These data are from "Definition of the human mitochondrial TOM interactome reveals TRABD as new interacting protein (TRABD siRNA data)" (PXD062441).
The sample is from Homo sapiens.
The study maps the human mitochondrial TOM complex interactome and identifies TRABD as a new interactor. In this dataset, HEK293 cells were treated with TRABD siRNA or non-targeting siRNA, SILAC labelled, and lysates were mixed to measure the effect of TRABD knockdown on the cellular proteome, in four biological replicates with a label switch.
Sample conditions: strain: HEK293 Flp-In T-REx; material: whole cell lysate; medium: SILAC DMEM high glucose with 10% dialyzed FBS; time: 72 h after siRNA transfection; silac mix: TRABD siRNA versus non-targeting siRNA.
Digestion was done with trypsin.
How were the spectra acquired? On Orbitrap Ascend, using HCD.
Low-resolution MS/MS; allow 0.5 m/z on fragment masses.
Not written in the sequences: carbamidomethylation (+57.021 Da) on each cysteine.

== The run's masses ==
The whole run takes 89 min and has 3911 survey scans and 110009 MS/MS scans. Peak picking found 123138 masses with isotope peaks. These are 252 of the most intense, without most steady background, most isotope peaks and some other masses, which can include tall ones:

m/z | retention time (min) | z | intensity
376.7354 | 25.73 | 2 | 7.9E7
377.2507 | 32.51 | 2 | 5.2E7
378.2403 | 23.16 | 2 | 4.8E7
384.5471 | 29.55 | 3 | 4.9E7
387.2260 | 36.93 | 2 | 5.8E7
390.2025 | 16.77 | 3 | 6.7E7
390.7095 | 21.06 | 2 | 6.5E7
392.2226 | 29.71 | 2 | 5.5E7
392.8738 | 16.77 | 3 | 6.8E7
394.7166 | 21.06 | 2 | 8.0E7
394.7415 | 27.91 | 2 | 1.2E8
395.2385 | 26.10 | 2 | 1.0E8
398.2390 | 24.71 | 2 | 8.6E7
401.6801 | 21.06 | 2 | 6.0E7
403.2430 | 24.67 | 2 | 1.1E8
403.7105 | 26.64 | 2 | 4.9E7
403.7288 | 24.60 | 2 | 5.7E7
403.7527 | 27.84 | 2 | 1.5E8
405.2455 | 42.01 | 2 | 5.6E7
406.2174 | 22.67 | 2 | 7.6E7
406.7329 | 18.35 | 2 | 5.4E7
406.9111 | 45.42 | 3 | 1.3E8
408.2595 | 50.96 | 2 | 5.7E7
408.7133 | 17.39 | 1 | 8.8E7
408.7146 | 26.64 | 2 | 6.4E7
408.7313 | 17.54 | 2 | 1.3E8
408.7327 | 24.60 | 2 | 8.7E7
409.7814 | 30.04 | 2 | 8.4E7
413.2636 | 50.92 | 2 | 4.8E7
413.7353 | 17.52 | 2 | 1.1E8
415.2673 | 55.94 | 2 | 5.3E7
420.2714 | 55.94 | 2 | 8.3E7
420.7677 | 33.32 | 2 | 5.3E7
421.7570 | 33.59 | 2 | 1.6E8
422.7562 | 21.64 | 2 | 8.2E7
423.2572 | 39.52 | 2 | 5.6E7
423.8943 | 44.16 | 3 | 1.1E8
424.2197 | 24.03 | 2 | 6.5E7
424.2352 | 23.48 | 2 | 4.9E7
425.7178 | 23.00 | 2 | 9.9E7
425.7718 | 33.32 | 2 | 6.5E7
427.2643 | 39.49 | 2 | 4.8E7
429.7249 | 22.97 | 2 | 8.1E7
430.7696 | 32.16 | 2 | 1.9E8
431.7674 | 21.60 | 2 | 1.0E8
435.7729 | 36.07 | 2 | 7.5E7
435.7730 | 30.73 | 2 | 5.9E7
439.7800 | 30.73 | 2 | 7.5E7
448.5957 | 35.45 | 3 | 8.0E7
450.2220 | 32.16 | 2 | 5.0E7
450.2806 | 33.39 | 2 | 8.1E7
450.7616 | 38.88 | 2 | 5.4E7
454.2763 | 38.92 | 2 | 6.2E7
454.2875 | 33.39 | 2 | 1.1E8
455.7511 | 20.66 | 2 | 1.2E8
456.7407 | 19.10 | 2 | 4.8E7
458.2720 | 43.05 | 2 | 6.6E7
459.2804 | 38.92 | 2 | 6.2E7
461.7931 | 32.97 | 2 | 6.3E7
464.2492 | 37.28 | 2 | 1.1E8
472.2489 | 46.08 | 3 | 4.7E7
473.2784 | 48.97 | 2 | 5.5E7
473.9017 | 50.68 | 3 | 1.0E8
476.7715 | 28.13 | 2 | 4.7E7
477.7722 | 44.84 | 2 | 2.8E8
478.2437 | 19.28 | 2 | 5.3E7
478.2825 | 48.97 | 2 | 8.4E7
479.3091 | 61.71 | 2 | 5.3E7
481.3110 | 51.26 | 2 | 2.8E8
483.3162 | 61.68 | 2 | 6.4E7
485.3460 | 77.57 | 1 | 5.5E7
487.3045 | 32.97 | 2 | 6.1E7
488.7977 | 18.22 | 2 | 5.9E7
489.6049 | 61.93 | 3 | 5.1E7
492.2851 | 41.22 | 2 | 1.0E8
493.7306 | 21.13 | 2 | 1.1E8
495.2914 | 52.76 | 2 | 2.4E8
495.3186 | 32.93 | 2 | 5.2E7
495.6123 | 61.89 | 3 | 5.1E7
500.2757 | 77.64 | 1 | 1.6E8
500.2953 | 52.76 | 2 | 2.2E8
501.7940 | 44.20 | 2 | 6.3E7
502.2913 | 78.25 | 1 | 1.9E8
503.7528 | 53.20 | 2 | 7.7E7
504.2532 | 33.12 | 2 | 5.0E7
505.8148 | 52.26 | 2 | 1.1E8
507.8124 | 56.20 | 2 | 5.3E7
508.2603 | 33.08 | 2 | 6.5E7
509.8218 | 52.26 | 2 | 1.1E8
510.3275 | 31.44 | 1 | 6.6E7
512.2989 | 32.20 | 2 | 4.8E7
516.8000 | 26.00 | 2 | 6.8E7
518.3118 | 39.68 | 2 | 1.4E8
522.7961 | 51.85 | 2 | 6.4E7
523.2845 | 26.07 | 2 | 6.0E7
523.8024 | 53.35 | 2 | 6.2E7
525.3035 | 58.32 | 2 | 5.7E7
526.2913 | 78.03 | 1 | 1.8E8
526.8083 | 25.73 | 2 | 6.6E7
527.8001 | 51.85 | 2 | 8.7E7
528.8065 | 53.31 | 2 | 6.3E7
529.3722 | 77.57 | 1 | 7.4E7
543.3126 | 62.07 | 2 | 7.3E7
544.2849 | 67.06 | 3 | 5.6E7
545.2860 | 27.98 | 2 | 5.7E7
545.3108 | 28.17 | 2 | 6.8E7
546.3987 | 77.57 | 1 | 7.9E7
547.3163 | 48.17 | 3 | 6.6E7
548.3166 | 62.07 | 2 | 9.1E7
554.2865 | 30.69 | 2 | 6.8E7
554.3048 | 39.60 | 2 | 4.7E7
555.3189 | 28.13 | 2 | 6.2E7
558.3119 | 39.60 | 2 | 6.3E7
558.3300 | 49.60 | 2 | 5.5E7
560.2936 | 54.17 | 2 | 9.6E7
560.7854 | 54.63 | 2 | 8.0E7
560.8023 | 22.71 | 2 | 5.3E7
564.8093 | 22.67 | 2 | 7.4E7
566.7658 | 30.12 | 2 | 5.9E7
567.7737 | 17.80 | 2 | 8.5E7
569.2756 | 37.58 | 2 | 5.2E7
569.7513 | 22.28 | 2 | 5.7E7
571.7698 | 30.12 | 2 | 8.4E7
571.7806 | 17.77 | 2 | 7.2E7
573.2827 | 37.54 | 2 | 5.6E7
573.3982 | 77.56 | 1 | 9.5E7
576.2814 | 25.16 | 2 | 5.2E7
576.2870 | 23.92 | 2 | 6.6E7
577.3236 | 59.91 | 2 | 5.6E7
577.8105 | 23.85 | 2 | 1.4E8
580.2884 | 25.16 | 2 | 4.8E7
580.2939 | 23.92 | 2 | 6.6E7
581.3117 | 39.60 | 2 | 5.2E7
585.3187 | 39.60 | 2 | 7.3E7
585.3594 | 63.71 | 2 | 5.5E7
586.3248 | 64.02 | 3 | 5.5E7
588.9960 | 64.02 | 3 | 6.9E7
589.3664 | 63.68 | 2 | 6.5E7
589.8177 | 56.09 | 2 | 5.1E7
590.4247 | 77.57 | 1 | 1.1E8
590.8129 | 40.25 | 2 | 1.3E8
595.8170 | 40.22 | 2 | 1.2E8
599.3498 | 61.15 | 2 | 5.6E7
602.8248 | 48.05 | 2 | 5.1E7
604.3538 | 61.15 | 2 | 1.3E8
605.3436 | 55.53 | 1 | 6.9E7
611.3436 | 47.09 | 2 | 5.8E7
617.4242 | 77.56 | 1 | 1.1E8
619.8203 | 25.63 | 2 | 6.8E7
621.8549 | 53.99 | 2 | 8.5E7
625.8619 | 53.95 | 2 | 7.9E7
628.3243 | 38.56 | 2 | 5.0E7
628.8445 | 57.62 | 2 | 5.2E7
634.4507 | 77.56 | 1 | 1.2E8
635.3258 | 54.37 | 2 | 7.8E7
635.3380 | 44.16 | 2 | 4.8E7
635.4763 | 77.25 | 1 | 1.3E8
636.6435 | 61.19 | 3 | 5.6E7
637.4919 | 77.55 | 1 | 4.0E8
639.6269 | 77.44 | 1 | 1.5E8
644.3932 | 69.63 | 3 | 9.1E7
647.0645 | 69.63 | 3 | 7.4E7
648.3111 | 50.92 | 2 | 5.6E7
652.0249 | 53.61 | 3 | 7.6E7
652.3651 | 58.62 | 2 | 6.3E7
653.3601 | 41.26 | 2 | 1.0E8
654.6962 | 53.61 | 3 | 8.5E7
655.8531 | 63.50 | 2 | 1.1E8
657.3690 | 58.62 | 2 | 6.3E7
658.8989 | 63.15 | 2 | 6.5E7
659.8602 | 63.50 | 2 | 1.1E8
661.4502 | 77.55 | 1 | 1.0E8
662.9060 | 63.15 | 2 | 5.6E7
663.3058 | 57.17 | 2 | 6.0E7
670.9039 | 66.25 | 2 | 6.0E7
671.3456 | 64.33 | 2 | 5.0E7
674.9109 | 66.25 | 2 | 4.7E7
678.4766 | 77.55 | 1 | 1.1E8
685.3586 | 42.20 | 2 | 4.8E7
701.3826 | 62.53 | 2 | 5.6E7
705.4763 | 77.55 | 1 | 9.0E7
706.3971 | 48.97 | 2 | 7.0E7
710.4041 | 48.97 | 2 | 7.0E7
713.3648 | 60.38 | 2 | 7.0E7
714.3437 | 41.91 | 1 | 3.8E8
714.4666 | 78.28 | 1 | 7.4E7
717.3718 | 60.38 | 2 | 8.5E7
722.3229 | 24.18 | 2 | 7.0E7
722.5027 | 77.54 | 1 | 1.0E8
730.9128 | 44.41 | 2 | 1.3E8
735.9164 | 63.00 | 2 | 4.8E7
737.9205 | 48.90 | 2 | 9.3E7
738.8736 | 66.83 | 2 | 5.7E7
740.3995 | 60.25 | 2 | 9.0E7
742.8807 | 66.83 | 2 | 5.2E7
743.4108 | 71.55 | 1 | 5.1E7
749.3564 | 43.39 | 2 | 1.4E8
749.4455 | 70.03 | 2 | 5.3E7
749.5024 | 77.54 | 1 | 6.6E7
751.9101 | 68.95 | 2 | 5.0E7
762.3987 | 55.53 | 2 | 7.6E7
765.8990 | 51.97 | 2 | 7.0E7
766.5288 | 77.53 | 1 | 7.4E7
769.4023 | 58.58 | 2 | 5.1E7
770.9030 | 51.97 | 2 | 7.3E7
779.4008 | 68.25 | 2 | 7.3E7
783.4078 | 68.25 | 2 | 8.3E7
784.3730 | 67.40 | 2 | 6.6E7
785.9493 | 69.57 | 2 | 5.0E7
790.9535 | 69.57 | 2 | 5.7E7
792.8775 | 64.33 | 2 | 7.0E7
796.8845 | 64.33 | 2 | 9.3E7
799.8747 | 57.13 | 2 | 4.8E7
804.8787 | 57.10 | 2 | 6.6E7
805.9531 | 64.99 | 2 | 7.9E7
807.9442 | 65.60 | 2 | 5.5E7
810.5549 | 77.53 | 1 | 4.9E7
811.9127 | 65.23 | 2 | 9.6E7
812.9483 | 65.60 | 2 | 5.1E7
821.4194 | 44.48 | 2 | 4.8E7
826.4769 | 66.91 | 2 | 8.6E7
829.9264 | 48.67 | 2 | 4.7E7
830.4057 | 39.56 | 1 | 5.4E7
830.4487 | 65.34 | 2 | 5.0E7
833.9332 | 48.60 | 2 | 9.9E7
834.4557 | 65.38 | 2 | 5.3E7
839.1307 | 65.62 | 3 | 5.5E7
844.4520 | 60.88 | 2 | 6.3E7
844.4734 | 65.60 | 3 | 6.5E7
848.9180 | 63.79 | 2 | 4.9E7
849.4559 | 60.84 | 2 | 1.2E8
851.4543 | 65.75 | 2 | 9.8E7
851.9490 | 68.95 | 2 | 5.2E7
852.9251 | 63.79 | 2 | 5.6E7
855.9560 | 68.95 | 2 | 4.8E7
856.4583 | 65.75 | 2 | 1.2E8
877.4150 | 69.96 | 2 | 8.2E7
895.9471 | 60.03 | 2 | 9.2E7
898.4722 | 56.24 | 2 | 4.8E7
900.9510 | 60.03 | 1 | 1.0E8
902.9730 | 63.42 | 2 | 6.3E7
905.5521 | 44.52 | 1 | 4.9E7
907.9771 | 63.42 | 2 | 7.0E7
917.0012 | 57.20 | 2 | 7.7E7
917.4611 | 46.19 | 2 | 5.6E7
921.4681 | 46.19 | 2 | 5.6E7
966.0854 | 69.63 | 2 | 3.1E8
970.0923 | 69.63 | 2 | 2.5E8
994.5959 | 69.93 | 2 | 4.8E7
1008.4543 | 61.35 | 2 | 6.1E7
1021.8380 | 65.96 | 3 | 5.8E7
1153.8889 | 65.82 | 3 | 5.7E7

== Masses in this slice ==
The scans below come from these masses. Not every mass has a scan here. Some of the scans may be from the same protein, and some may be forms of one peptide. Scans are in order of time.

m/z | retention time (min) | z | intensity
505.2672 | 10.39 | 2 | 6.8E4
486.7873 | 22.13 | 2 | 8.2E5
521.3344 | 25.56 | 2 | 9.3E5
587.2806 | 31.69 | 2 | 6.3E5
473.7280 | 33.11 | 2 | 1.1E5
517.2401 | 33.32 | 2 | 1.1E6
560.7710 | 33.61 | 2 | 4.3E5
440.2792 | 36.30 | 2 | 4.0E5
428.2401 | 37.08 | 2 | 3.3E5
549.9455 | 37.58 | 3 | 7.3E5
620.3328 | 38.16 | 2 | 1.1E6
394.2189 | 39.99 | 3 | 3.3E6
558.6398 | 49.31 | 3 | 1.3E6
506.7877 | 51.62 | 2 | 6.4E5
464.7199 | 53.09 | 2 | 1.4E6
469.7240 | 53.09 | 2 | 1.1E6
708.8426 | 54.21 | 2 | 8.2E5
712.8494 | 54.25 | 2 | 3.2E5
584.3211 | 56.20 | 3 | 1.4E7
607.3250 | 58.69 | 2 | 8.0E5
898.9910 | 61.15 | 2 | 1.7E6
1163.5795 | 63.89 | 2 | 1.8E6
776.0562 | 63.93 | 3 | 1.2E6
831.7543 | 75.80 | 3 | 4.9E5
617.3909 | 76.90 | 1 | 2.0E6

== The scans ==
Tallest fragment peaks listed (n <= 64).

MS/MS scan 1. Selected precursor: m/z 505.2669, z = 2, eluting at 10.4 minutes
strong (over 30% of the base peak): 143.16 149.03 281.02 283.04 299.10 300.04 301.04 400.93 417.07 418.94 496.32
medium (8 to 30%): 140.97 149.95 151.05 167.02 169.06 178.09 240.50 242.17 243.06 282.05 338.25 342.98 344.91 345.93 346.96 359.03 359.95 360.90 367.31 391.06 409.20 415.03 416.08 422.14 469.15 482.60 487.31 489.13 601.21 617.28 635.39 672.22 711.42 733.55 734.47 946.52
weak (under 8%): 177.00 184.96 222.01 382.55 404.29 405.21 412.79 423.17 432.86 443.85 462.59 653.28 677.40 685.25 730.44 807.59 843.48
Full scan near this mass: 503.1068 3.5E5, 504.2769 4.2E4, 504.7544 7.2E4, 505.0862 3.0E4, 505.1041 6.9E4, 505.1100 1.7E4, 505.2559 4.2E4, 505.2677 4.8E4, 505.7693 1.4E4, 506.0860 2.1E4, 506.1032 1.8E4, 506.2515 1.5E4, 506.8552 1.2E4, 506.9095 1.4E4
Fragment annotation:
ion	m/z
y1	184.96
y2	242.17
y3	299.10
y7	601.21
y7++	301.04
y8	730.44
y9	843.48
y9++	422.14
b3	409.20
b7	711.42
b9-H2O	807.59
Ranked matches:
1. R[+10.0083]LESSGAGGR[+10.0083]	very high, 99%
Source protein: Myeloid leukemia factor 2 (MLF2, Q15773)

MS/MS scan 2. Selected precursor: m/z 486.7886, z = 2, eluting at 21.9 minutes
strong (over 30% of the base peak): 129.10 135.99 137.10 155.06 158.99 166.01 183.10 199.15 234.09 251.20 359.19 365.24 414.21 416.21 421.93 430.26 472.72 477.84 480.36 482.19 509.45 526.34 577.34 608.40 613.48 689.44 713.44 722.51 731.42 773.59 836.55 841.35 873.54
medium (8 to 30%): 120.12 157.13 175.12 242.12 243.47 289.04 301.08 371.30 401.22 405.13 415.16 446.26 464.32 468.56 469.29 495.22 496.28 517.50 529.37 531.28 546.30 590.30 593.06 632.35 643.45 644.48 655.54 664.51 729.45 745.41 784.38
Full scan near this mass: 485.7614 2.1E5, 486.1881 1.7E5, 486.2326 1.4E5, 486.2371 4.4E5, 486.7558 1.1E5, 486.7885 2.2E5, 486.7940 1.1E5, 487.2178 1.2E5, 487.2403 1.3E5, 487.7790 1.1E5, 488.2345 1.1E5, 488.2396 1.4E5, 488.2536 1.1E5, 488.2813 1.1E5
Fragment annotation:
ion	m/z
y1	155.06
y5	509.45
y6	608.40
y7	722.51
y8++	430.26
b2	251.20
b4	464.32
b4-H2O	446.26
b6-H2O	590.30
b3 or y3	365.24
p-H2O++	477.84
Ranked matches:
1. IHNVGSPLK[+8.0142]	very high, 99%
Source protein: DNA mismatch repair protein Msh6 (MSH6, P52701)

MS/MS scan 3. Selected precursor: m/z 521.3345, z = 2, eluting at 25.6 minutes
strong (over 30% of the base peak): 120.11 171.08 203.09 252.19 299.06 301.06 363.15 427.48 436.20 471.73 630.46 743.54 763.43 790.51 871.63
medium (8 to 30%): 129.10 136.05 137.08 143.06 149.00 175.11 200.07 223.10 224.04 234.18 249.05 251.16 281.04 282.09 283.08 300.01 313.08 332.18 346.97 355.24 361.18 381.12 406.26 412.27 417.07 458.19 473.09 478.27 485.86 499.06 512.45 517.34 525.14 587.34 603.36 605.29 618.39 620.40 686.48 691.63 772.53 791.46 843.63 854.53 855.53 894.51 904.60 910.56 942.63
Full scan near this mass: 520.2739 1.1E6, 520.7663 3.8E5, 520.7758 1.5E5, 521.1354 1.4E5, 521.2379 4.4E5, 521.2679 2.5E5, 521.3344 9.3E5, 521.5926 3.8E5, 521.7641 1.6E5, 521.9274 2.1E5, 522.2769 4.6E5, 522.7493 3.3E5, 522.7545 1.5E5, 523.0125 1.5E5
Fragment annotation:
ion	m/z
y2	252.19
y3	381.12
y4	517.34
y5	630.46
y6	743.54
y7	871.63
y7++	436.20
y8	942.63
y8++	471.73
b2	171.08
b3	299.06
b4	412.27
b7	790.51
y2-H2O	234.18
y7-NH3	854.53
b7-H2O	772.53
a2	143.06
p-H2O++	512.45
b7 isotope	791.46
Ranked matches:
1. VAQILK[+8.0142]EPK[+8.0142]	very high, 99%
Source protein: ATP synthase peripheral stalk subunit OSCP, mitochondrial (ATP5PO, P48047)

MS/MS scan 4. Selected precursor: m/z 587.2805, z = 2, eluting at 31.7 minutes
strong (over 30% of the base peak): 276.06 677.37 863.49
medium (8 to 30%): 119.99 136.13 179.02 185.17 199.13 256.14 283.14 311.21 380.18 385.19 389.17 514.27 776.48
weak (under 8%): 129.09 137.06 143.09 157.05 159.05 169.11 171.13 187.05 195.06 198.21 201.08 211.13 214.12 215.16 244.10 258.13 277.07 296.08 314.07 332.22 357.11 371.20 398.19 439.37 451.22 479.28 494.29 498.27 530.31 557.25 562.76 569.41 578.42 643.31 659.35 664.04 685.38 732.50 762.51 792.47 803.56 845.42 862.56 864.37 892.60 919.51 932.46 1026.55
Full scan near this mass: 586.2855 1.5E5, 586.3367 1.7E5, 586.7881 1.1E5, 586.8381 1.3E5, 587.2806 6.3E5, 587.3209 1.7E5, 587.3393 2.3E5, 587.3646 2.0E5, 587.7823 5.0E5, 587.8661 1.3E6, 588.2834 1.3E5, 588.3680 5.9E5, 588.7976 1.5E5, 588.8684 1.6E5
Fragment annotation:
ion	m/z
y1	185.17
y5	514.27
y6	677.37
y7	776.48
y7++	389.17
y8	863.49
y9	1026.55
b2	311.21
b3	398.19
y6-H2O	659.35
y8-H2O	845.42
b3-H2O	380.18
b4-H2O	479.28
a2	283.14
imm. Y	136.13
y8 isotope	864.37
Ranked matches:
1. FYSVYGSGQR[+10.0083]	very high, 99%
Source protein: Small ribosomal subunit protein mS23 (MRPS23, Q9Y3D9)

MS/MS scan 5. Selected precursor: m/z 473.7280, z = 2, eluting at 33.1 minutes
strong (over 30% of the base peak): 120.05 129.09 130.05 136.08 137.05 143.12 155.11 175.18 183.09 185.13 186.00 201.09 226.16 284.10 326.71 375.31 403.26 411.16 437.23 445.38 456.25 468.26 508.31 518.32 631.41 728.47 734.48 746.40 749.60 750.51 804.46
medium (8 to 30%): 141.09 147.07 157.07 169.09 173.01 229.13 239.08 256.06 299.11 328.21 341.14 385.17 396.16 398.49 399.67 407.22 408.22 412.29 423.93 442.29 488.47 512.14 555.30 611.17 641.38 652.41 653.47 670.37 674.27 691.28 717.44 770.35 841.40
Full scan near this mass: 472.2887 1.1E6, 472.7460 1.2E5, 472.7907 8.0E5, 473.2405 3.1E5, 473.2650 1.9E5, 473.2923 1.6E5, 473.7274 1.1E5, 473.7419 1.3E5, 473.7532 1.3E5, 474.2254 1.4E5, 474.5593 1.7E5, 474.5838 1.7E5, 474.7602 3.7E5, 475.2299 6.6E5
Fragment annotation:
ion	m/z
y1	185.13
y2	256.06
y3	403.26
y4	518.32
y5	631.41
y6	746.40
b2	201.09
b6	691.28
y3-H2O	385.17
b2-H2O	183.09
imm. F	120.05
Ranked matches:
1. EADLDFAR[+10.0083]	very high, 99%
Source protein: Exocyst complex component 4 (EXOC4, Q96A65)

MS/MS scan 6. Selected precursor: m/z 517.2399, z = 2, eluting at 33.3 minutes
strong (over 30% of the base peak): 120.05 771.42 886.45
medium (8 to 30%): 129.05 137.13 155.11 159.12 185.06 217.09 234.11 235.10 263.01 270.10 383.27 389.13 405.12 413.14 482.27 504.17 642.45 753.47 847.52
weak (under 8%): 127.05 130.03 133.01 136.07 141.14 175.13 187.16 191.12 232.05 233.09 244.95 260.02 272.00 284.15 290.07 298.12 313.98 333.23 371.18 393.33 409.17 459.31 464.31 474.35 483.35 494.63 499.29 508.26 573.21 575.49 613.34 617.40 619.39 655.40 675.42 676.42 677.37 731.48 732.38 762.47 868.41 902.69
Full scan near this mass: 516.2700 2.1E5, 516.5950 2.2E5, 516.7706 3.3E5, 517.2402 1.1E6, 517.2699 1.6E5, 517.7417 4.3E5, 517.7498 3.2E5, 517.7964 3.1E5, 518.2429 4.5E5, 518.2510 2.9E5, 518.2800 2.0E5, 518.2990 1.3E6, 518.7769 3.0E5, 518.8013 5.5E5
Fragment annotation:
ion	m/z
y1	155.11
y2	270.10
y3	383.27
y4	482.27
y5	642.45
y6	771.42
y7	886.45
b2	263.01
y1-H2O	137.13
y4-H2O	464.31
y6-H2O	753.47
y7-H2O	868.41
a2	235.10
p-H2O++	508.26
y4 isotope	483.35
Ranked matches:
1. FDECVLDK[+8.0142]	very high, 99%
Source protein: NADH dehydrogenase [ubiquinone] 1 alpha subcomplex subunit 8 (NDUFA8, P51970)

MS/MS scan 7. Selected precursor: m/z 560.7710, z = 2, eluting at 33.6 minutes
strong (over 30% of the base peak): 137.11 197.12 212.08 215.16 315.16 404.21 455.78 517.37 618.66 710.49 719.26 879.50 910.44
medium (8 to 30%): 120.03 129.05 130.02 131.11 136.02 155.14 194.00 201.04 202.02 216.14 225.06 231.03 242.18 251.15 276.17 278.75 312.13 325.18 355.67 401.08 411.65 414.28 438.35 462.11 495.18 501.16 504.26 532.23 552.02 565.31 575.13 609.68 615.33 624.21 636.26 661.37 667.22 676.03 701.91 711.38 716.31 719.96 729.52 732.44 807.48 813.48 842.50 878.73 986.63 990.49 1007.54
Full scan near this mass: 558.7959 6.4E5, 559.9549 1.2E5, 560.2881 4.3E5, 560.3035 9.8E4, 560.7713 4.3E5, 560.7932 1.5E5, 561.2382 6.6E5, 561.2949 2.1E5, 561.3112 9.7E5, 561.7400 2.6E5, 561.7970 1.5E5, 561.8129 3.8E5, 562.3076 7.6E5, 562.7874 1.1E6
Fragment annotation:
ion	m/z
y1	155.14
y2	315.16
y3	414.28
y4	501.16
y4++	251.15
y5	661.37
y6	732.44
y7	879.50
y8	1007.54
y8++	504.26
b2	242.18
y1-H2O	137.11
y8-NH3	990.49
b2-NH3	225.06
p-H2O++	552.02
imm. F	120.03
Ranked matches:
1. IQFACSVCK[+8.0142]	very high, 99%
Source protein: A-kinase anchor protein 8 (AKAP8, O43823)

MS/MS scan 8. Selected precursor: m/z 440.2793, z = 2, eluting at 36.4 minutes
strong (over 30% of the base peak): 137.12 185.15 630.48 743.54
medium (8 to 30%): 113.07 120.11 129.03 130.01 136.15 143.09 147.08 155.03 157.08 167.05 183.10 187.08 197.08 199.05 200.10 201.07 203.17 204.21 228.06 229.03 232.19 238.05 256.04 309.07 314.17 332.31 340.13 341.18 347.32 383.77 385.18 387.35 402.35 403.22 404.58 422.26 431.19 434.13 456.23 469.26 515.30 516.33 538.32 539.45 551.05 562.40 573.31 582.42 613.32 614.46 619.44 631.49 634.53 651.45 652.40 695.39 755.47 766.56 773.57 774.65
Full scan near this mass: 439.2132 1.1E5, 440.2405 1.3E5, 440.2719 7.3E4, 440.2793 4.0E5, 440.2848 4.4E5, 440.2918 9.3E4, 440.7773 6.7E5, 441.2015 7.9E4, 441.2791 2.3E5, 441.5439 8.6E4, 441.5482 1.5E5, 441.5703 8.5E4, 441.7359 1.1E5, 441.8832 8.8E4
Fragment annotation:
ion	m/z
y1	185.15
y2	332.31
y3	403.22
y4	516.33
y5	630.48
y6	743.54
b6	695.39
b2-H2O	232.19
b3-NH3	347.32
imm. F	120.11
y5 isotope	631.49
Ranked matches:
1. K[+8.0142]LNLAFR[+10.0083]	very high, 99%
Source protein: YTH domain-containing protein 1 (YTHDC1, Q96MU7)

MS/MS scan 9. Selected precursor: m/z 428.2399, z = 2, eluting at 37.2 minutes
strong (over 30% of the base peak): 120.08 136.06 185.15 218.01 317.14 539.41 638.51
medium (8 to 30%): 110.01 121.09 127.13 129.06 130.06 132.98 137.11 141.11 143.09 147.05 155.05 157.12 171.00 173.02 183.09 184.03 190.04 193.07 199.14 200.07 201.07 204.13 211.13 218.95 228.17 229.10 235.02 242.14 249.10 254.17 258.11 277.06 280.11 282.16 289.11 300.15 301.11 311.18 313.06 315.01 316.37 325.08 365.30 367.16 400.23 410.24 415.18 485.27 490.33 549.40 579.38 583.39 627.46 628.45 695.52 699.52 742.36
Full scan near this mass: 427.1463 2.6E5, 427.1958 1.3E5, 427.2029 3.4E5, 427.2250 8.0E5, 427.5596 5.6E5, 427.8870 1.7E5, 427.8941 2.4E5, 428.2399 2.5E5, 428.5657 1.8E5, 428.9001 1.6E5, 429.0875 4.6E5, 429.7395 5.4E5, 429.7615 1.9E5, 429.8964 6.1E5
Fragment annotation:
ion	m/z
y1	185.15
y5	539.41
y6	638.51
y7	695.52
b2	218.01
b3	317.14
b2-H2O	200.07
a1	132.98
a2	190.04
a3	289.11
Ranked matches:
1. CGVLGALR[+10.0083]	very high, 98%
Source protein: Protein THEM6 (THEM6, Q8WUY1)

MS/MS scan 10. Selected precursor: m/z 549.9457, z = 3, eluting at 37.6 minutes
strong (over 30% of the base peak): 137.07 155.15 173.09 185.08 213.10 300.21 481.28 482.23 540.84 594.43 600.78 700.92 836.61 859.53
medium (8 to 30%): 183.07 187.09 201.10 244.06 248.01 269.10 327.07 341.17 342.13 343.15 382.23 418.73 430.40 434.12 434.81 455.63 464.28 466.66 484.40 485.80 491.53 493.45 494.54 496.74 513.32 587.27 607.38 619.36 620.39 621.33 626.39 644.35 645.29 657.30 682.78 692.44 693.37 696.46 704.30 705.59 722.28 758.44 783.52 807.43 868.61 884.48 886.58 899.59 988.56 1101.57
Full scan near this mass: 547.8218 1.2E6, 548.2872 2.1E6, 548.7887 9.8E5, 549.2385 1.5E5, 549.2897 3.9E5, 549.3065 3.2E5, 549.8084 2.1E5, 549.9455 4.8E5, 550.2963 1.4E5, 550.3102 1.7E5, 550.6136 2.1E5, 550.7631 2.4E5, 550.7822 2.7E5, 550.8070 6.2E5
Fragment annotation:
ion	m/z
y1	155.15
y3	382.23
y5	594.43
y6	722.28
y7	859.53
y7++	430.40
y8	988.56
y9	1101.57
y10++	600.78
y11++	657.30
y12++	700.92
b2	248.01
y1-H2O	137.07
Ranked matches:
1. SCSLVLEHQPDNIK[+8.0142]	very high, 99%
Source protein: Peptidyl-prolyl cis-trans isomerase FKBP8 (FKBP8, Q14318)

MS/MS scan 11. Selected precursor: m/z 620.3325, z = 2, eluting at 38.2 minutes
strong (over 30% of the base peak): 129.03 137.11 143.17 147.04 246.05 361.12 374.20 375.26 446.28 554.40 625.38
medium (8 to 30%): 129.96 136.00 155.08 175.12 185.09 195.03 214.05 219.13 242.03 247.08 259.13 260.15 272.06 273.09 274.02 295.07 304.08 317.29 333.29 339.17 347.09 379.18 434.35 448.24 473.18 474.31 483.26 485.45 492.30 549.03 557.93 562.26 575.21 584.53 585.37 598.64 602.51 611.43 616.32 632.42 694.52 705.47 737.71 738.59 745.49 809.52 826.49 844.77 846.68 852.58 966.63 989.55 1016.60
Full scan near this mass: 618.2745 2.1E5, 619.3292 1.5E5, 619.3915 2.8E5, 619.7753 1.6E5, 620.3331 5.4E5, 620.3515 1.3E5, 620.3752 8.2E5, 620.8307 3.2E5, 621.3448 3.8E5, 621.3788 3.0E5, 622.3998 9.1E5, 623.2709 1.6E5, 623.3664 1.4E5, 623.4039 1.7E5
Fragment annotation:
ion	m/z
y1	155.08
y4	483.26
y5	554.40
y6	625.38
y8	852.58
y9	966.63
b2	274.02
y1-H2O	137.11
b8-H2O	826.49
a2	246.05
a4	474.31
p-H2O++	611.43
Ranked matches:
1. CLNNLAASQLK[+8.0142]	very high, 99%
Source protein: Peptidyl-prolyl cis-trans isomerase FKBP8 (FKBP8, Q14318)

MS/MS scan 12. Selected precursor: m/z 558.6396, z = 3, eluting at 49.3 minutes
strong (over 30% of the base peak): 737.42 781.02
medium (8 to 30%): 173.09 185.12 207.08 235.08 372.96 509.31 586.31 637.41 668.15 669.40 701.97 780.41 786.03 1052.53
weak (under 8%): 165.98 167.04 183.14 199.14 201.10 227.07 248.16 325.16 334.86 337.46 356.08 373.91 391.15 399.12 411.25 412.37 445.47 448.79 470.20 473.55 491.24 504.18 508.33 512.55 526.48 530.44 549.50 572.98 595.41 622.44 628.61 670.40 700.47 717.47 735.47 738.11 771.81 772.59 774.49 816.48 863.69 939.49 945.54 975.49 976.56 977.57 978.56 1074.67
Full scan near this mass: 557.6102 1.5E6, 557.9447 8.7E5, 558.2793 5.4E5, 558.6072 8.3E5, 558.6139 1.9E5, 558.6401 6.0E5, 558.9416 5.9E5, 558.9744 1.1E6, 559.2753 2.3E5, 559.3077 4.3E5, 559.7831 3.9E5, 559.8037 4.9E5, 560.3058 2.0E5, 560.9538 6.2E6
Fragment annotation:
ion	m/z
y1	185.12
y3++	207.08
y4	509.31
y5	622.44
y6	735.47
y7	863.69
y9++	572.98
y10++	637.41
y11++	701.97
y12++	737.42
y13++	781.02
b2	201.10
b8	939.49
b8++	470.20
b9	1052.53
y6-H2O	717.47
b2-H2O	183.14
a2	173.09
Ranked matches:
1. LSAEER[+10.0083]DQLLPNLR[+10.0083]	very high, 99%
Source protein: Pterin-4-alpha-carbinolamine dehydratase (PCBD1, P61457)

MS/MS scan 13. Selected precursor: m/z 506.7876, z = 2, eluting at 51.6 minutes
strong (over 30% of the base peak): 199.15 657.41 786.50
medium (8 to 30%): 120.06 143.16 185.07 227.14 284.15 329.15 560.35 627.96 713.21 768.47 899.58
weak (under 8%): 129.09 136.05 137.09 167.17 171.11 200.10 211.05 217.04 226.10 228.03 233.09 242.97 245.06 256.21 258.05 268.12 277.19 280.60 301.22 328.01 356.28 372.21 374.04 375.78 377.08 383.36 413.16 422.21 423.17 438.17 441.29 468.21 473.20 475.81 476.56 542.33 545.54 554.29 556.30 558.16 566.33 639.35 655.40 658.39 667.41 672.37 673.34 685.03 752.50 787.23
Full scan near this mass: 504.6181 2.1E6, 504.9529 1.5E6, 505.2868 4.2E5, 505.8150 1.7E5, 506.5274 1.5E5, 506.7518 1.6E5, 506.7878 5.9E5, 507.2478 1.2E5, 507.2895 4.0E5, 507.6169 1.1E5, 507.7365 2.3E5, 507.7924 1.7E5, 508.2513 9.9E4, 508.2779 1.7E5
Fragment annotation:
ion	m/z
y1	185.07
y2	284.15
y3	413.16
y4	560.35
y5	657.41
y5++	329.15
y6	786.50
y7	899.58
b2	227.14
b3	356.28
y1-H2O	167.17
y4-H2O	542.33
y5-H2O	639.35
y6-H2O	768.47
a2	199.15
imm. F	120.06
y5 isotope	658.39
Ranked matches:
1. LLEPFEVR[+10.0083]	very high, 99%
Source protein: Protein THEM6 (THEM6, Q8WUY1)

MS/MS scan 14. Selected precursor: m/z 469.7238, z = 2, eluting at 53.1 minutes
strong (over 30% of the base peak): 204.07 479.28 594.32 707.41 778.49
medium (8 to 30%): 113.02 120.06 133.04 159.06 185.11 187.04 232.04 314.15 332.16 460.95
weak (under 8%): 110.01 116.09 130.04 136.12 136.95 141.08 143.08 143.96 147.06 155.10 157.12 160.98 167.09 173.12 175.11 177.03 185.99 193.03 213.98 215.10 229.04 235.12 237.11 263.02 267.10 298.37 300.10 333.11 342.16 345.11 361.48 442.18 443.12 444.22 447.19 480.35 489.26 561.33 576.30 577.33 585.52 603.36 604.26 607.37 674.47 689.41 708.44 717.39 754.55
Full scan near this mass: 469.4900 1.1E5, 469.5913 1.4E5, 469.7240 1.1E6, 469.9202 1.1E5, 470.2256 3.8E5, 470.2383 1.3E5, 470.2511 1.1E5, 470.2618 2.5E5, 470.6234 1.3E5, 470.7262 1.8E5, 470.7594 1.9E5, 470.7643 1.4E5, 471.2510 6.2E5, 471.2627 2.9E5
Fragment annotation:
ion	m/z
y1	185.11
y2	332.16
y3	479.28
y4	594.32
y5	707.41
y6	778.49
b2	232.04
b3	345.11
b5	607.37
y1-H2O	167.09
y2-H2O	314.15
y4-H2O	576.30
y5-H2O	689.41
b2-H2O	213.98
b4-H2O	442.18
a1	133.04
a2	204.07
p-H2O++	460.95
imm. F	120.06
y3 isotope	480.35
y5 isotope	708.44
Ranked matches:
1. CALDFFR[+10.0083]	very high, 99%
Source protein: NADH dehydrogenase [ubiquinone] 1 alpha subcomplex subunit 8 (NDUFA8, P51970)

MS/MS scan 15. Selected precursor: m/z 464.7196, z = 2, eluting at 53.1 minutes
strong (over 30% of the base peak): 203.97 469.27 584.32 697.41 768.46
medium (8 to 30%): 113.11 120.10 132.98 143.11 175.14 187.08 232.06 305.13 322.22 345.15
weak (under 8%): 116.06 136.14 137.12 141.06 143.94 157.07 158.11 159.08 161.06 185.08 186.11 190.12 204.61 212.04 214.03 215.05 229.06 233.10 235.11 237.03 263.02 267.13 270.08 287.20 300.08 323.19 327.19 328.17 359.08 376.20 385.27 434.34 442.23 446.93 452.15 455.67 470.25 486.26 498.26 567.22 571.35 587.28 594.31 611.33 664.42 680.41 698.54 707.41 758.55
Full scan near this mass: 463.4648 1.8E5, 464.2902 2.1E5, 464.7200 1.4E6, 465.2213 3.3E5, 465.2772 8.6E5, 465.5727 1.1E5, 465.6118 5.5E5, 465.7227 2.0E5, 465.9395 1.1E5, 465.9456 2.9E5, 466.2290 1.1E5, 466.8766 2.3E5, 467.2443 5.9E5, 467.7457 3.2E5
Compared with scan 14, the neutral mass is about 10.01 Da lighter. Recurring here: scan 14's b2 and b3. Moved by the same mass: that scan's y1 to 175.14, y2 to 322.22, y3 to 469.27, y4 to 584.32, y5 to 697.41.
Fragment annotation:
ion	m/z
y1	175.14
y2	322.22
y3	469.27
y4	584.32
y5	697.41
y6	768.46
b2	232.06
b3	345.15
y2-NH3	305.13
y5-NH3	680.41
b2-H2O	214.03
b3-H2O	327.19
b4-H2O	442.23
a1	132.98
a2	203.97
imm. F	120.10
y3 isotope	470.25
y5 isotope	698.54
Ranked matches:
1. CALDFFR	very high, 99%
Source protein: NADH dehydrogenase [ubiquinone] 1 alpha subcomplex subunit 8 (NDUFA8, P51970)

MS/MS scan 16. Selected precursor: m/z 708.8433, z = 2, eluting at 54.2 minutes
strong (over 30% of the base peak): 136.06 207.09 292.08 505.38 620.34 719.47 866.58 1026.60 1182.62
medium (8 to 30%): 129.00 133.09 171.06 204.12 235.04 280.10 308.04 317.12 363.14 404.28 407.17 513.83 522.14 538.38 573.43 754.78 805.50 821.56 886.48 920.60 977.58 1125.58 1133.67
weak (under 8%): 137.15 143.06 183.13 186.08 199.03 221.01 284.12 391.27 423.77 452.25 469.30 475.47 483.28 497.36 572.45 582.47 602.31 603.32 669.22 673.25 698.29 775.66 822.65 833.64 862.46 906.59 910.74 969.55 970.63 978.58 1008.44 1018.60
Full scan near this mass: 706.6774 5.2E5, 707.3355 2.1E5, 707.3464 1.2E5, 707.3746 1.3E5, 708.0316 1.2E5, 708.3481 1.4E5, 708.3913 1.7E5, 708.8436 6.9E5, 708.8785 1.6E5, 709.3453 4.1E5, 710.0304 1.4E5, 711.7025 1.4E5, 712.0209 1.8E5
Fragment annotation:
ion	m/z
y2	204.12
y3	317.12
y4	404.28
y5	505.38
y6	620.34
y7	719.47
y8	866.58
y9	1026.60
y9++	513.83
y10	1125.58
y11	1182.62
y12++	673.25
b2	235.04
b3	292.08
b4	391.27
b6	698.29
y1-H2O	129.00
y2-H2O	186.08
y6-H2O	602.31
y9-H2O	1008.44
a2	207.09
a4	363.14
imm. Y	136.06
Ranked matches:
1. AYGVCFVDTSLGK	very high, 99%
Source protein: DNA mismatch repair protein Msh6 (MSH6, P52701)

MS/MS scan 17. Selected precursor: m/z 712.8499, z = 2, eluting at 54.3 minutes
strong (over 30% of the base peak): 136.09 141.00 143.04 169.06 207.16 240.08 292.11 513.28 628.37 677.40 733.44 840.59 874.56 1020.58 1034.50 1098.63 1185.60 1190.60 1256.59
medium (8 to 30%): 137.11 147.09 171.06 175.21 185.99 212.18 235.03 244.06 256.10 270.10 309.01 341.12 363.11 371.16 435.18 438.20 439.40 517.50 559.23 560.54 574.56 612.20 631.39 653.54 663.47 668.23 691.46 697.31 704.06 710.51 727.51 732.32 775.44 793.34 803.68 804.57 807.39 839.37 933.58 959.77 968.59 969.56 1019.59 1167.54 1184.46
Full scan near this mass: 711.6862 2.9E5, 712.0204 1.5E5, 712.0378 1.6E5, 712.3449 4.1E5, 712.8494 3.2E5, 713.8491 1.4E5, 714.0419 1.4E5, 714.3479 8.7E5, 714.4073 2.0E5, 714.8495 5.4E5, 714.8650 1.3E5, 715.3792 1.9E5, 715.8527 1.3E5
Compared with scan 16, the neutral mass is about 8.01 Da heavier. Recurring here: scan 16's b2 and b3. Shifted by that mass: scan 16's y2 to 212.18, y5 to 513.28, y6 to 628.37, y7 to 727.51, y8 to 874.56.
Fragment annotation:
ion	m/z
y2	212.18
y5	513.28
y6	628.37
y7	727.51
y8	874.56
y9	1034.50
y11	1190.60
y12++	677.40
b2	235.03
b3	292.11
a2	207.16
a4	363.11
p-H2O++	704.06
imm. Y	136.09
Ranked matches:
1. AYGVCFVDTSLGK[+8.0142]	very high, 99%
Source protein: DNA mismatch repair protein Msh6 (MSH6, P52701)

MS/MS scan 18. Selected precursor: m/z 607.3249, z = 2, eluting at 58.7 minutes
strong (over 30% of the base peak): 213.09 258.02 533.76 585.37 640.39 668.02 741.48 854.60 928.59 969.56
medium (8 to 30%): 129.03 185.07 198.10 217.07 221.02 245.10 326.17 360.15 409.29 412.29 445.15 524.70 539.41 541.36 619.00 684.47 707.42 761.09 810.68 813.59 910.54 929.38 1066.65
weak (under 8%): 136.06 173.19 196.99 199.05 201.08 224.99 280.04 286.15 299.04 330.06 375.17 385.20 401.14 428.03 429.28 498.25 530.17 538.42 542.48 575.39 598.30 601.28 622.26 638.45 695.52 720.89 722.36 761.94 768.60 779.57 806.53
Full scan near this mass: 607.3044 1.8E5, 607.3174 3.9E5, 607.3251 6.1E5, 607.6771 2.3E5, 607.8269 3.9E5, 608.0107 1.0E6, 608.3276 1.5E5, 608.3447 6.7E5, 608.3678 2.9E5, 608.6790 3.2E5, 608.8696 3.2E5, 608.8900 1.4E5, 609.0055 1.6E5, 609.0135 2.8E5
Fragment annotation:
ion	m/z
y1	185.07
y3	412.29
y4	541.36
y5	640.39
y6	741.48
y7	854.60
y7++	428.03
y8	969.56
y9	1066.65
y9++	533.76
b2	245.10
b3	360.15
a2	217.07
y4 isotope	542.48
Ranked matches:
1. FPDLTVELNR[+10.0083]	very high, 99%
Source protein: DNA mismatch repair protein Msh6 (MSH6, P52701)

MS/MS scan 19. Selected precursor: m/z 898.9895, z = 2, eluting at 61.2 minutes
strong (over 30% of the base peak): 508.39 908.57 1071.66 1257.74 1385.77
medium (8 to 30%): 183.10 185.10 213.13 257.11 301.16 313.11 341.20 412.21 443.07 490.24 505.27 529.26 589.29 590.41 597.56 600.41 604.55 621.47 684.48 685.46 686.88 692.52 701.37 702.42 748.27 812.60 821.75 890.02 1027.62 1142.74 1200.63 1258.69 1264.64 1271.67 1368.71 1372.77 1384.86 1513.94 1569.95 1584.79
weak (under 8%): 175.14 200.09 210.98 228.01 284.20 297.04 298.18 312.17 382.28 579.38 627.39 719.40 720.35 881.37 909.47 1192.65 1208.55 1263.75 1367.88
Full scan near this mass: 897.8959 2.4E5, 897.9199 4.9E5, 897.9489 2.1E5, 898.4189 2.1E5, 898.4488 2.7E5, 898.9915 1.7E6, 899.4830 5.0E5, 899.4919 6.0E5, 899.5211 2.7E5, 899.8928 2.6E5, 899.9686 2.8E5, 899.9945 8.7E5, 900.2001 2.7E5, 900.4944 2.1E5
Fragment annotation:
ion	m/z
y1	185.10
y4	508.39
y5	621.47
y6	692.52
y8	908.57
y9	1071.66
y10	1200.63
y11	1257.74
y12	1385.77
y13	1513.94
y14	1584.79
b2	213.13
b3	284.20
b4	412.21
b6	597.56
y12-H2O	1367.88
y12-H2O++	684.48
b6-H2O	579.38
b12-H2O	1271.67
b13-H2O or y12-NH3	1368.71
p-H2O++	890.02
y8 isotope	909.47
y11 isotope	1258.69
Ranked matches:
1. VLAQQGEYSEAIPILR[+10.0083]	very high, 99%
Source protein: Peptidyl-prolyl cis-trans isomerase FKBP8 (FKBP8, Q14318)

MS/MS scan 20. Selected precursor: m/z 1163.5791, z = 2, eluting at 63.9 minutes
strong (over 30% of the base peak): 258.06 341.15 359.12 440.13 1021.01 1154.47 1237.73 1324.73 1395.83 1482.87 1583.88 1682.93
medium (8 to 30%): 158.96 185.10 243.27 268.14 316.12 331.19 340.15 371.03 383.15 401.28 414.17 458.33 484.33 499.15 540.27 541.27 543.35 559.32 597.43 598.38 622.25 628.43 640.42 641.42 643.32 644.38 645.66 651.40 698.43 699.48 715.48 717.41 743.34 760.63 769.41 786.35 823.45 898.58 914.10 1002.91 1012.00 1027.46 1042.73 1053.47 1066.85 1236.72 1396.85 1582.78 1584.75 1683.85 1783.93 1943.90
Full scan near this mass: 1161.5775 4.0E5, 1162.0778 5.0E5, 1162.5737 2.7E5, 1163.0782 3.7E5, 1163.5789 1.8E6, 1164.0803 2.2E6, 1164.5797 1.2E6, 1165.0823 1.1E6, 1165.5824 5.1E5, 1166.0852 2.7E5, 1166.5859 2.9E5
Fragment annotation:
ion	m/z
y4	484.33
y5	597.43
y6	698.43
y7	769.41
y8	898.58
y9	1027.46
y11	1237.73
y12	1324.73
y13	1395.83
y14	1482.87
y15	1583.88
y16	1682.93
y17	1783.93
y18	1943.90
y19++	1021.01
b4	383.15
b5	543.35
b6	644.38
b7	743.34
a2	158.96
a3	258.06
a7	715.48
y2 or b3-H2O	268.14
p-H2O++	1154.47
y6 isotope	699.48
y13 isotope	1396.85
y15 isotope	1584.75
y16 isotope	1683.85
Ranked matches:
1. GEVPCTVTSASPLEEATLSELK[+8.0142]	very high, 99%
Source protein: ATP synthase peripheral stalk subunit OSCP, mitochondrial (ATP5PO, P48047)

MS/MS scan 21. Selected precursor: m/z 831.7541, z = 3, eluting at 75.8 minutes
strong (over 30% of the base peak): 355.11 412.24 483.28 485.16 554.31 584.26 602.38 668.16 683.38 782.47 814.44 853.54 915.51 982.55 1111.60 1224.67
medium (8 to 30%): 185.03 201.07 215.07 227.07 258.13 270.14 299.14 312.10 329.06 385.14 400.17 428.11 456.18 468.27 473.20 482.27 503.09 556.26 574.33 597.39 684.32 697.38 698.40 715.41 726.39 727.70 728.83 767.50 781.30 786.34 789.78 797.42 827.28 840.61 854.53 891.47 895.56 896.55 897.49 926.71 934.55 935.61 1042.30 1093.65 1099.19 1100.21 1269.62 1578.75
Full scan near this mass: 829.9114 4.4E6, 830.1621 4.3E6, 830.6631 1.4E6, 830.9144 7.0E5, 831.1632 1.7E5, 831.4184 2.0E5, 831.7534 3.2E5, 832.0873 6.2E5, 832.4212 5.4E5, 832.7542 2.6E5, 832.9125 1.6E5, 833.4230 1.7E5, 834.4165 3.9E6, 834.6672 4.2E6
Fragment annotation:
ion	m/z
y1	185.03
y2	299.14
y3	412.24
y4	483.28
y5	554.31
y6	683.38
y7	782.47
y8	853.54
y9	982.55
y10	1111.60
y10++	556.26
y11	1224.67
y14	1578.75
y14++	789.78
y15++	840.61
b5	503.09
b6	602.38
b7	715.41
b8	814.44
b9	915.51
b12	1269.62
b3-H2O	329.06
b4-H2O	428.11
b5-H2O	485.16
b6-H2O	584.26
b7-H2O	697.38
a6	574.33
y21-H2O++ or y10-H2O	1093.65
y6 isotope	684.32
y8 isotope	854.53
Ranked matches:
1. ECGVGVIVTPEQIEEAVEAAINR[+10.0083]	very high, 99%
Source protein: Glutamine--tRNA ligase (QARS1, P47897)

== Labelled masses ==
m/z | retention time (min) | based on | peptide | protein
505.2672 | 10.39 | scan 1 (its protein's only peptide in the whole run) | R[+10.0083]LESSGAGGR[+10.0083] | MLF2 (rests on one peptide)
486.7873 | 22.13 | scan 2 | IHNVGSPLK[+8.0142] | MSH6
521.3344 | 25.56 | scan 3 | VAQILK[+8.0142]EPK[+8.0142] | ATP5PO
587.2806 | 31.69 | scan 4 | FYSVYGSGQR[+10.0083] | MRPS23
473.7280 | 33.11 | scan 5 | EADLDFAR[+10.0083] | EXOC4
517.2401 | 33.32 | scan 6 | FDECVLDK[+8.0142] | NDUFA8
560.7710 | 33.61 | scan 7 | IQFACSVCK[+8.0142] | AKAP8
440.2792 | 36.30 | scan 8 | K[+8.0142]LNLAFR[+10.0083] | YTHDC1
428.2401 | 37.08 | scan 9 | CGVLGALR[+10.0083] | THEM6
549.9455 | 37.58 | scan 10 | SCSLVLEHQPDNIK[+8.0142] | FKBP8
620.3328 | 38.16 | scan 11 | CLNNLAASQLK[+8.0142] | FKBP8
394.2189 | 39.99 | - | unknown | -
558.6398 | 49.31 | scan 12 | LSAEER[+10.0083]DQLLPNLR[+10.0083] | PCBD1
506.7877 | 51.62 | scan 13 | LLEPFEVR[+10.0083] | THEM6
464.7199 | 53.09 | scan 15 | CALDFFR | NDUFA8
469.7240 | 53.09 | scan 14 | CALDFFR[+10.0083] | NDUFA8
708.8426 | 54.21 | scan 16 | AYGVCFVDTSLGK | MSH6
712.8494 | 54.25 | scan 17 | AYGVCFVDTSLGK[+8.0142] | MSH6
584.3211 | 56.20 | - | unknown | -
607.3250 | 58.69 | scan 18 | FPDLTVELNR[+10.0083] | MSH6
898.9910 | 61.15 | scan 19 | VLAQQGEYSEAIPILR[+10.0083] | FKBP8
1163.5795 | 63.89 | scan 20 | GEVPCTVTSASPLEEATLSELK[+8.0142] | ATP5PO
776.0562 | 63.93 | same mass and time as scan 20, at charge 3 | GEVPCTVTSASPLEEATLSELK[+8.0142] | ATP5PO
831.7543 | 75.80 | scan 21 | ECGVGVIVTPEQIEEAVEAAINR[+10.0083] | QARS1
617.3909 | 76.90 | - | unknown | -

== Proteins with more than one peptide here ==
- Scans 2, 16, 17 and 18: 3 peptides of DNA mismatch repair protein Msh6 (MSH6, P52701). These scans cover residues 555-567, 825-833 and 902-911 of its 1360 residues.
- Scans 3 and 20: 2 peptides of ATP synthase peripheral stalk subunit OSCP, mitochondrial (ATP5PO, P48047). These scans cover residues 65-73 and 137-158 of its 213 residues.
- Scans 6, 14 and 15: 2 peptides of NADH dehydrogenase [ubiquinone] 1 alpha subcomplex subunit 8 (NDUFA8, P51970). These scans cover residues 66-72 and 107-114 of its 172 residues.
- Scans 9 and 13: 2 peptides of Protein THEM6 (THEM6, Q8WUY1). These scans cover residues 85-92 and 113-120 of its 208 residues.
- Scans 10, 11 and 19: 3 peptides of Peptidyl-prolyl cis-trans isomerase FKBP8 (FKBP8, Q14318). These scans cover residues 274-284, 294-307 and 315-330 of its 412 residues.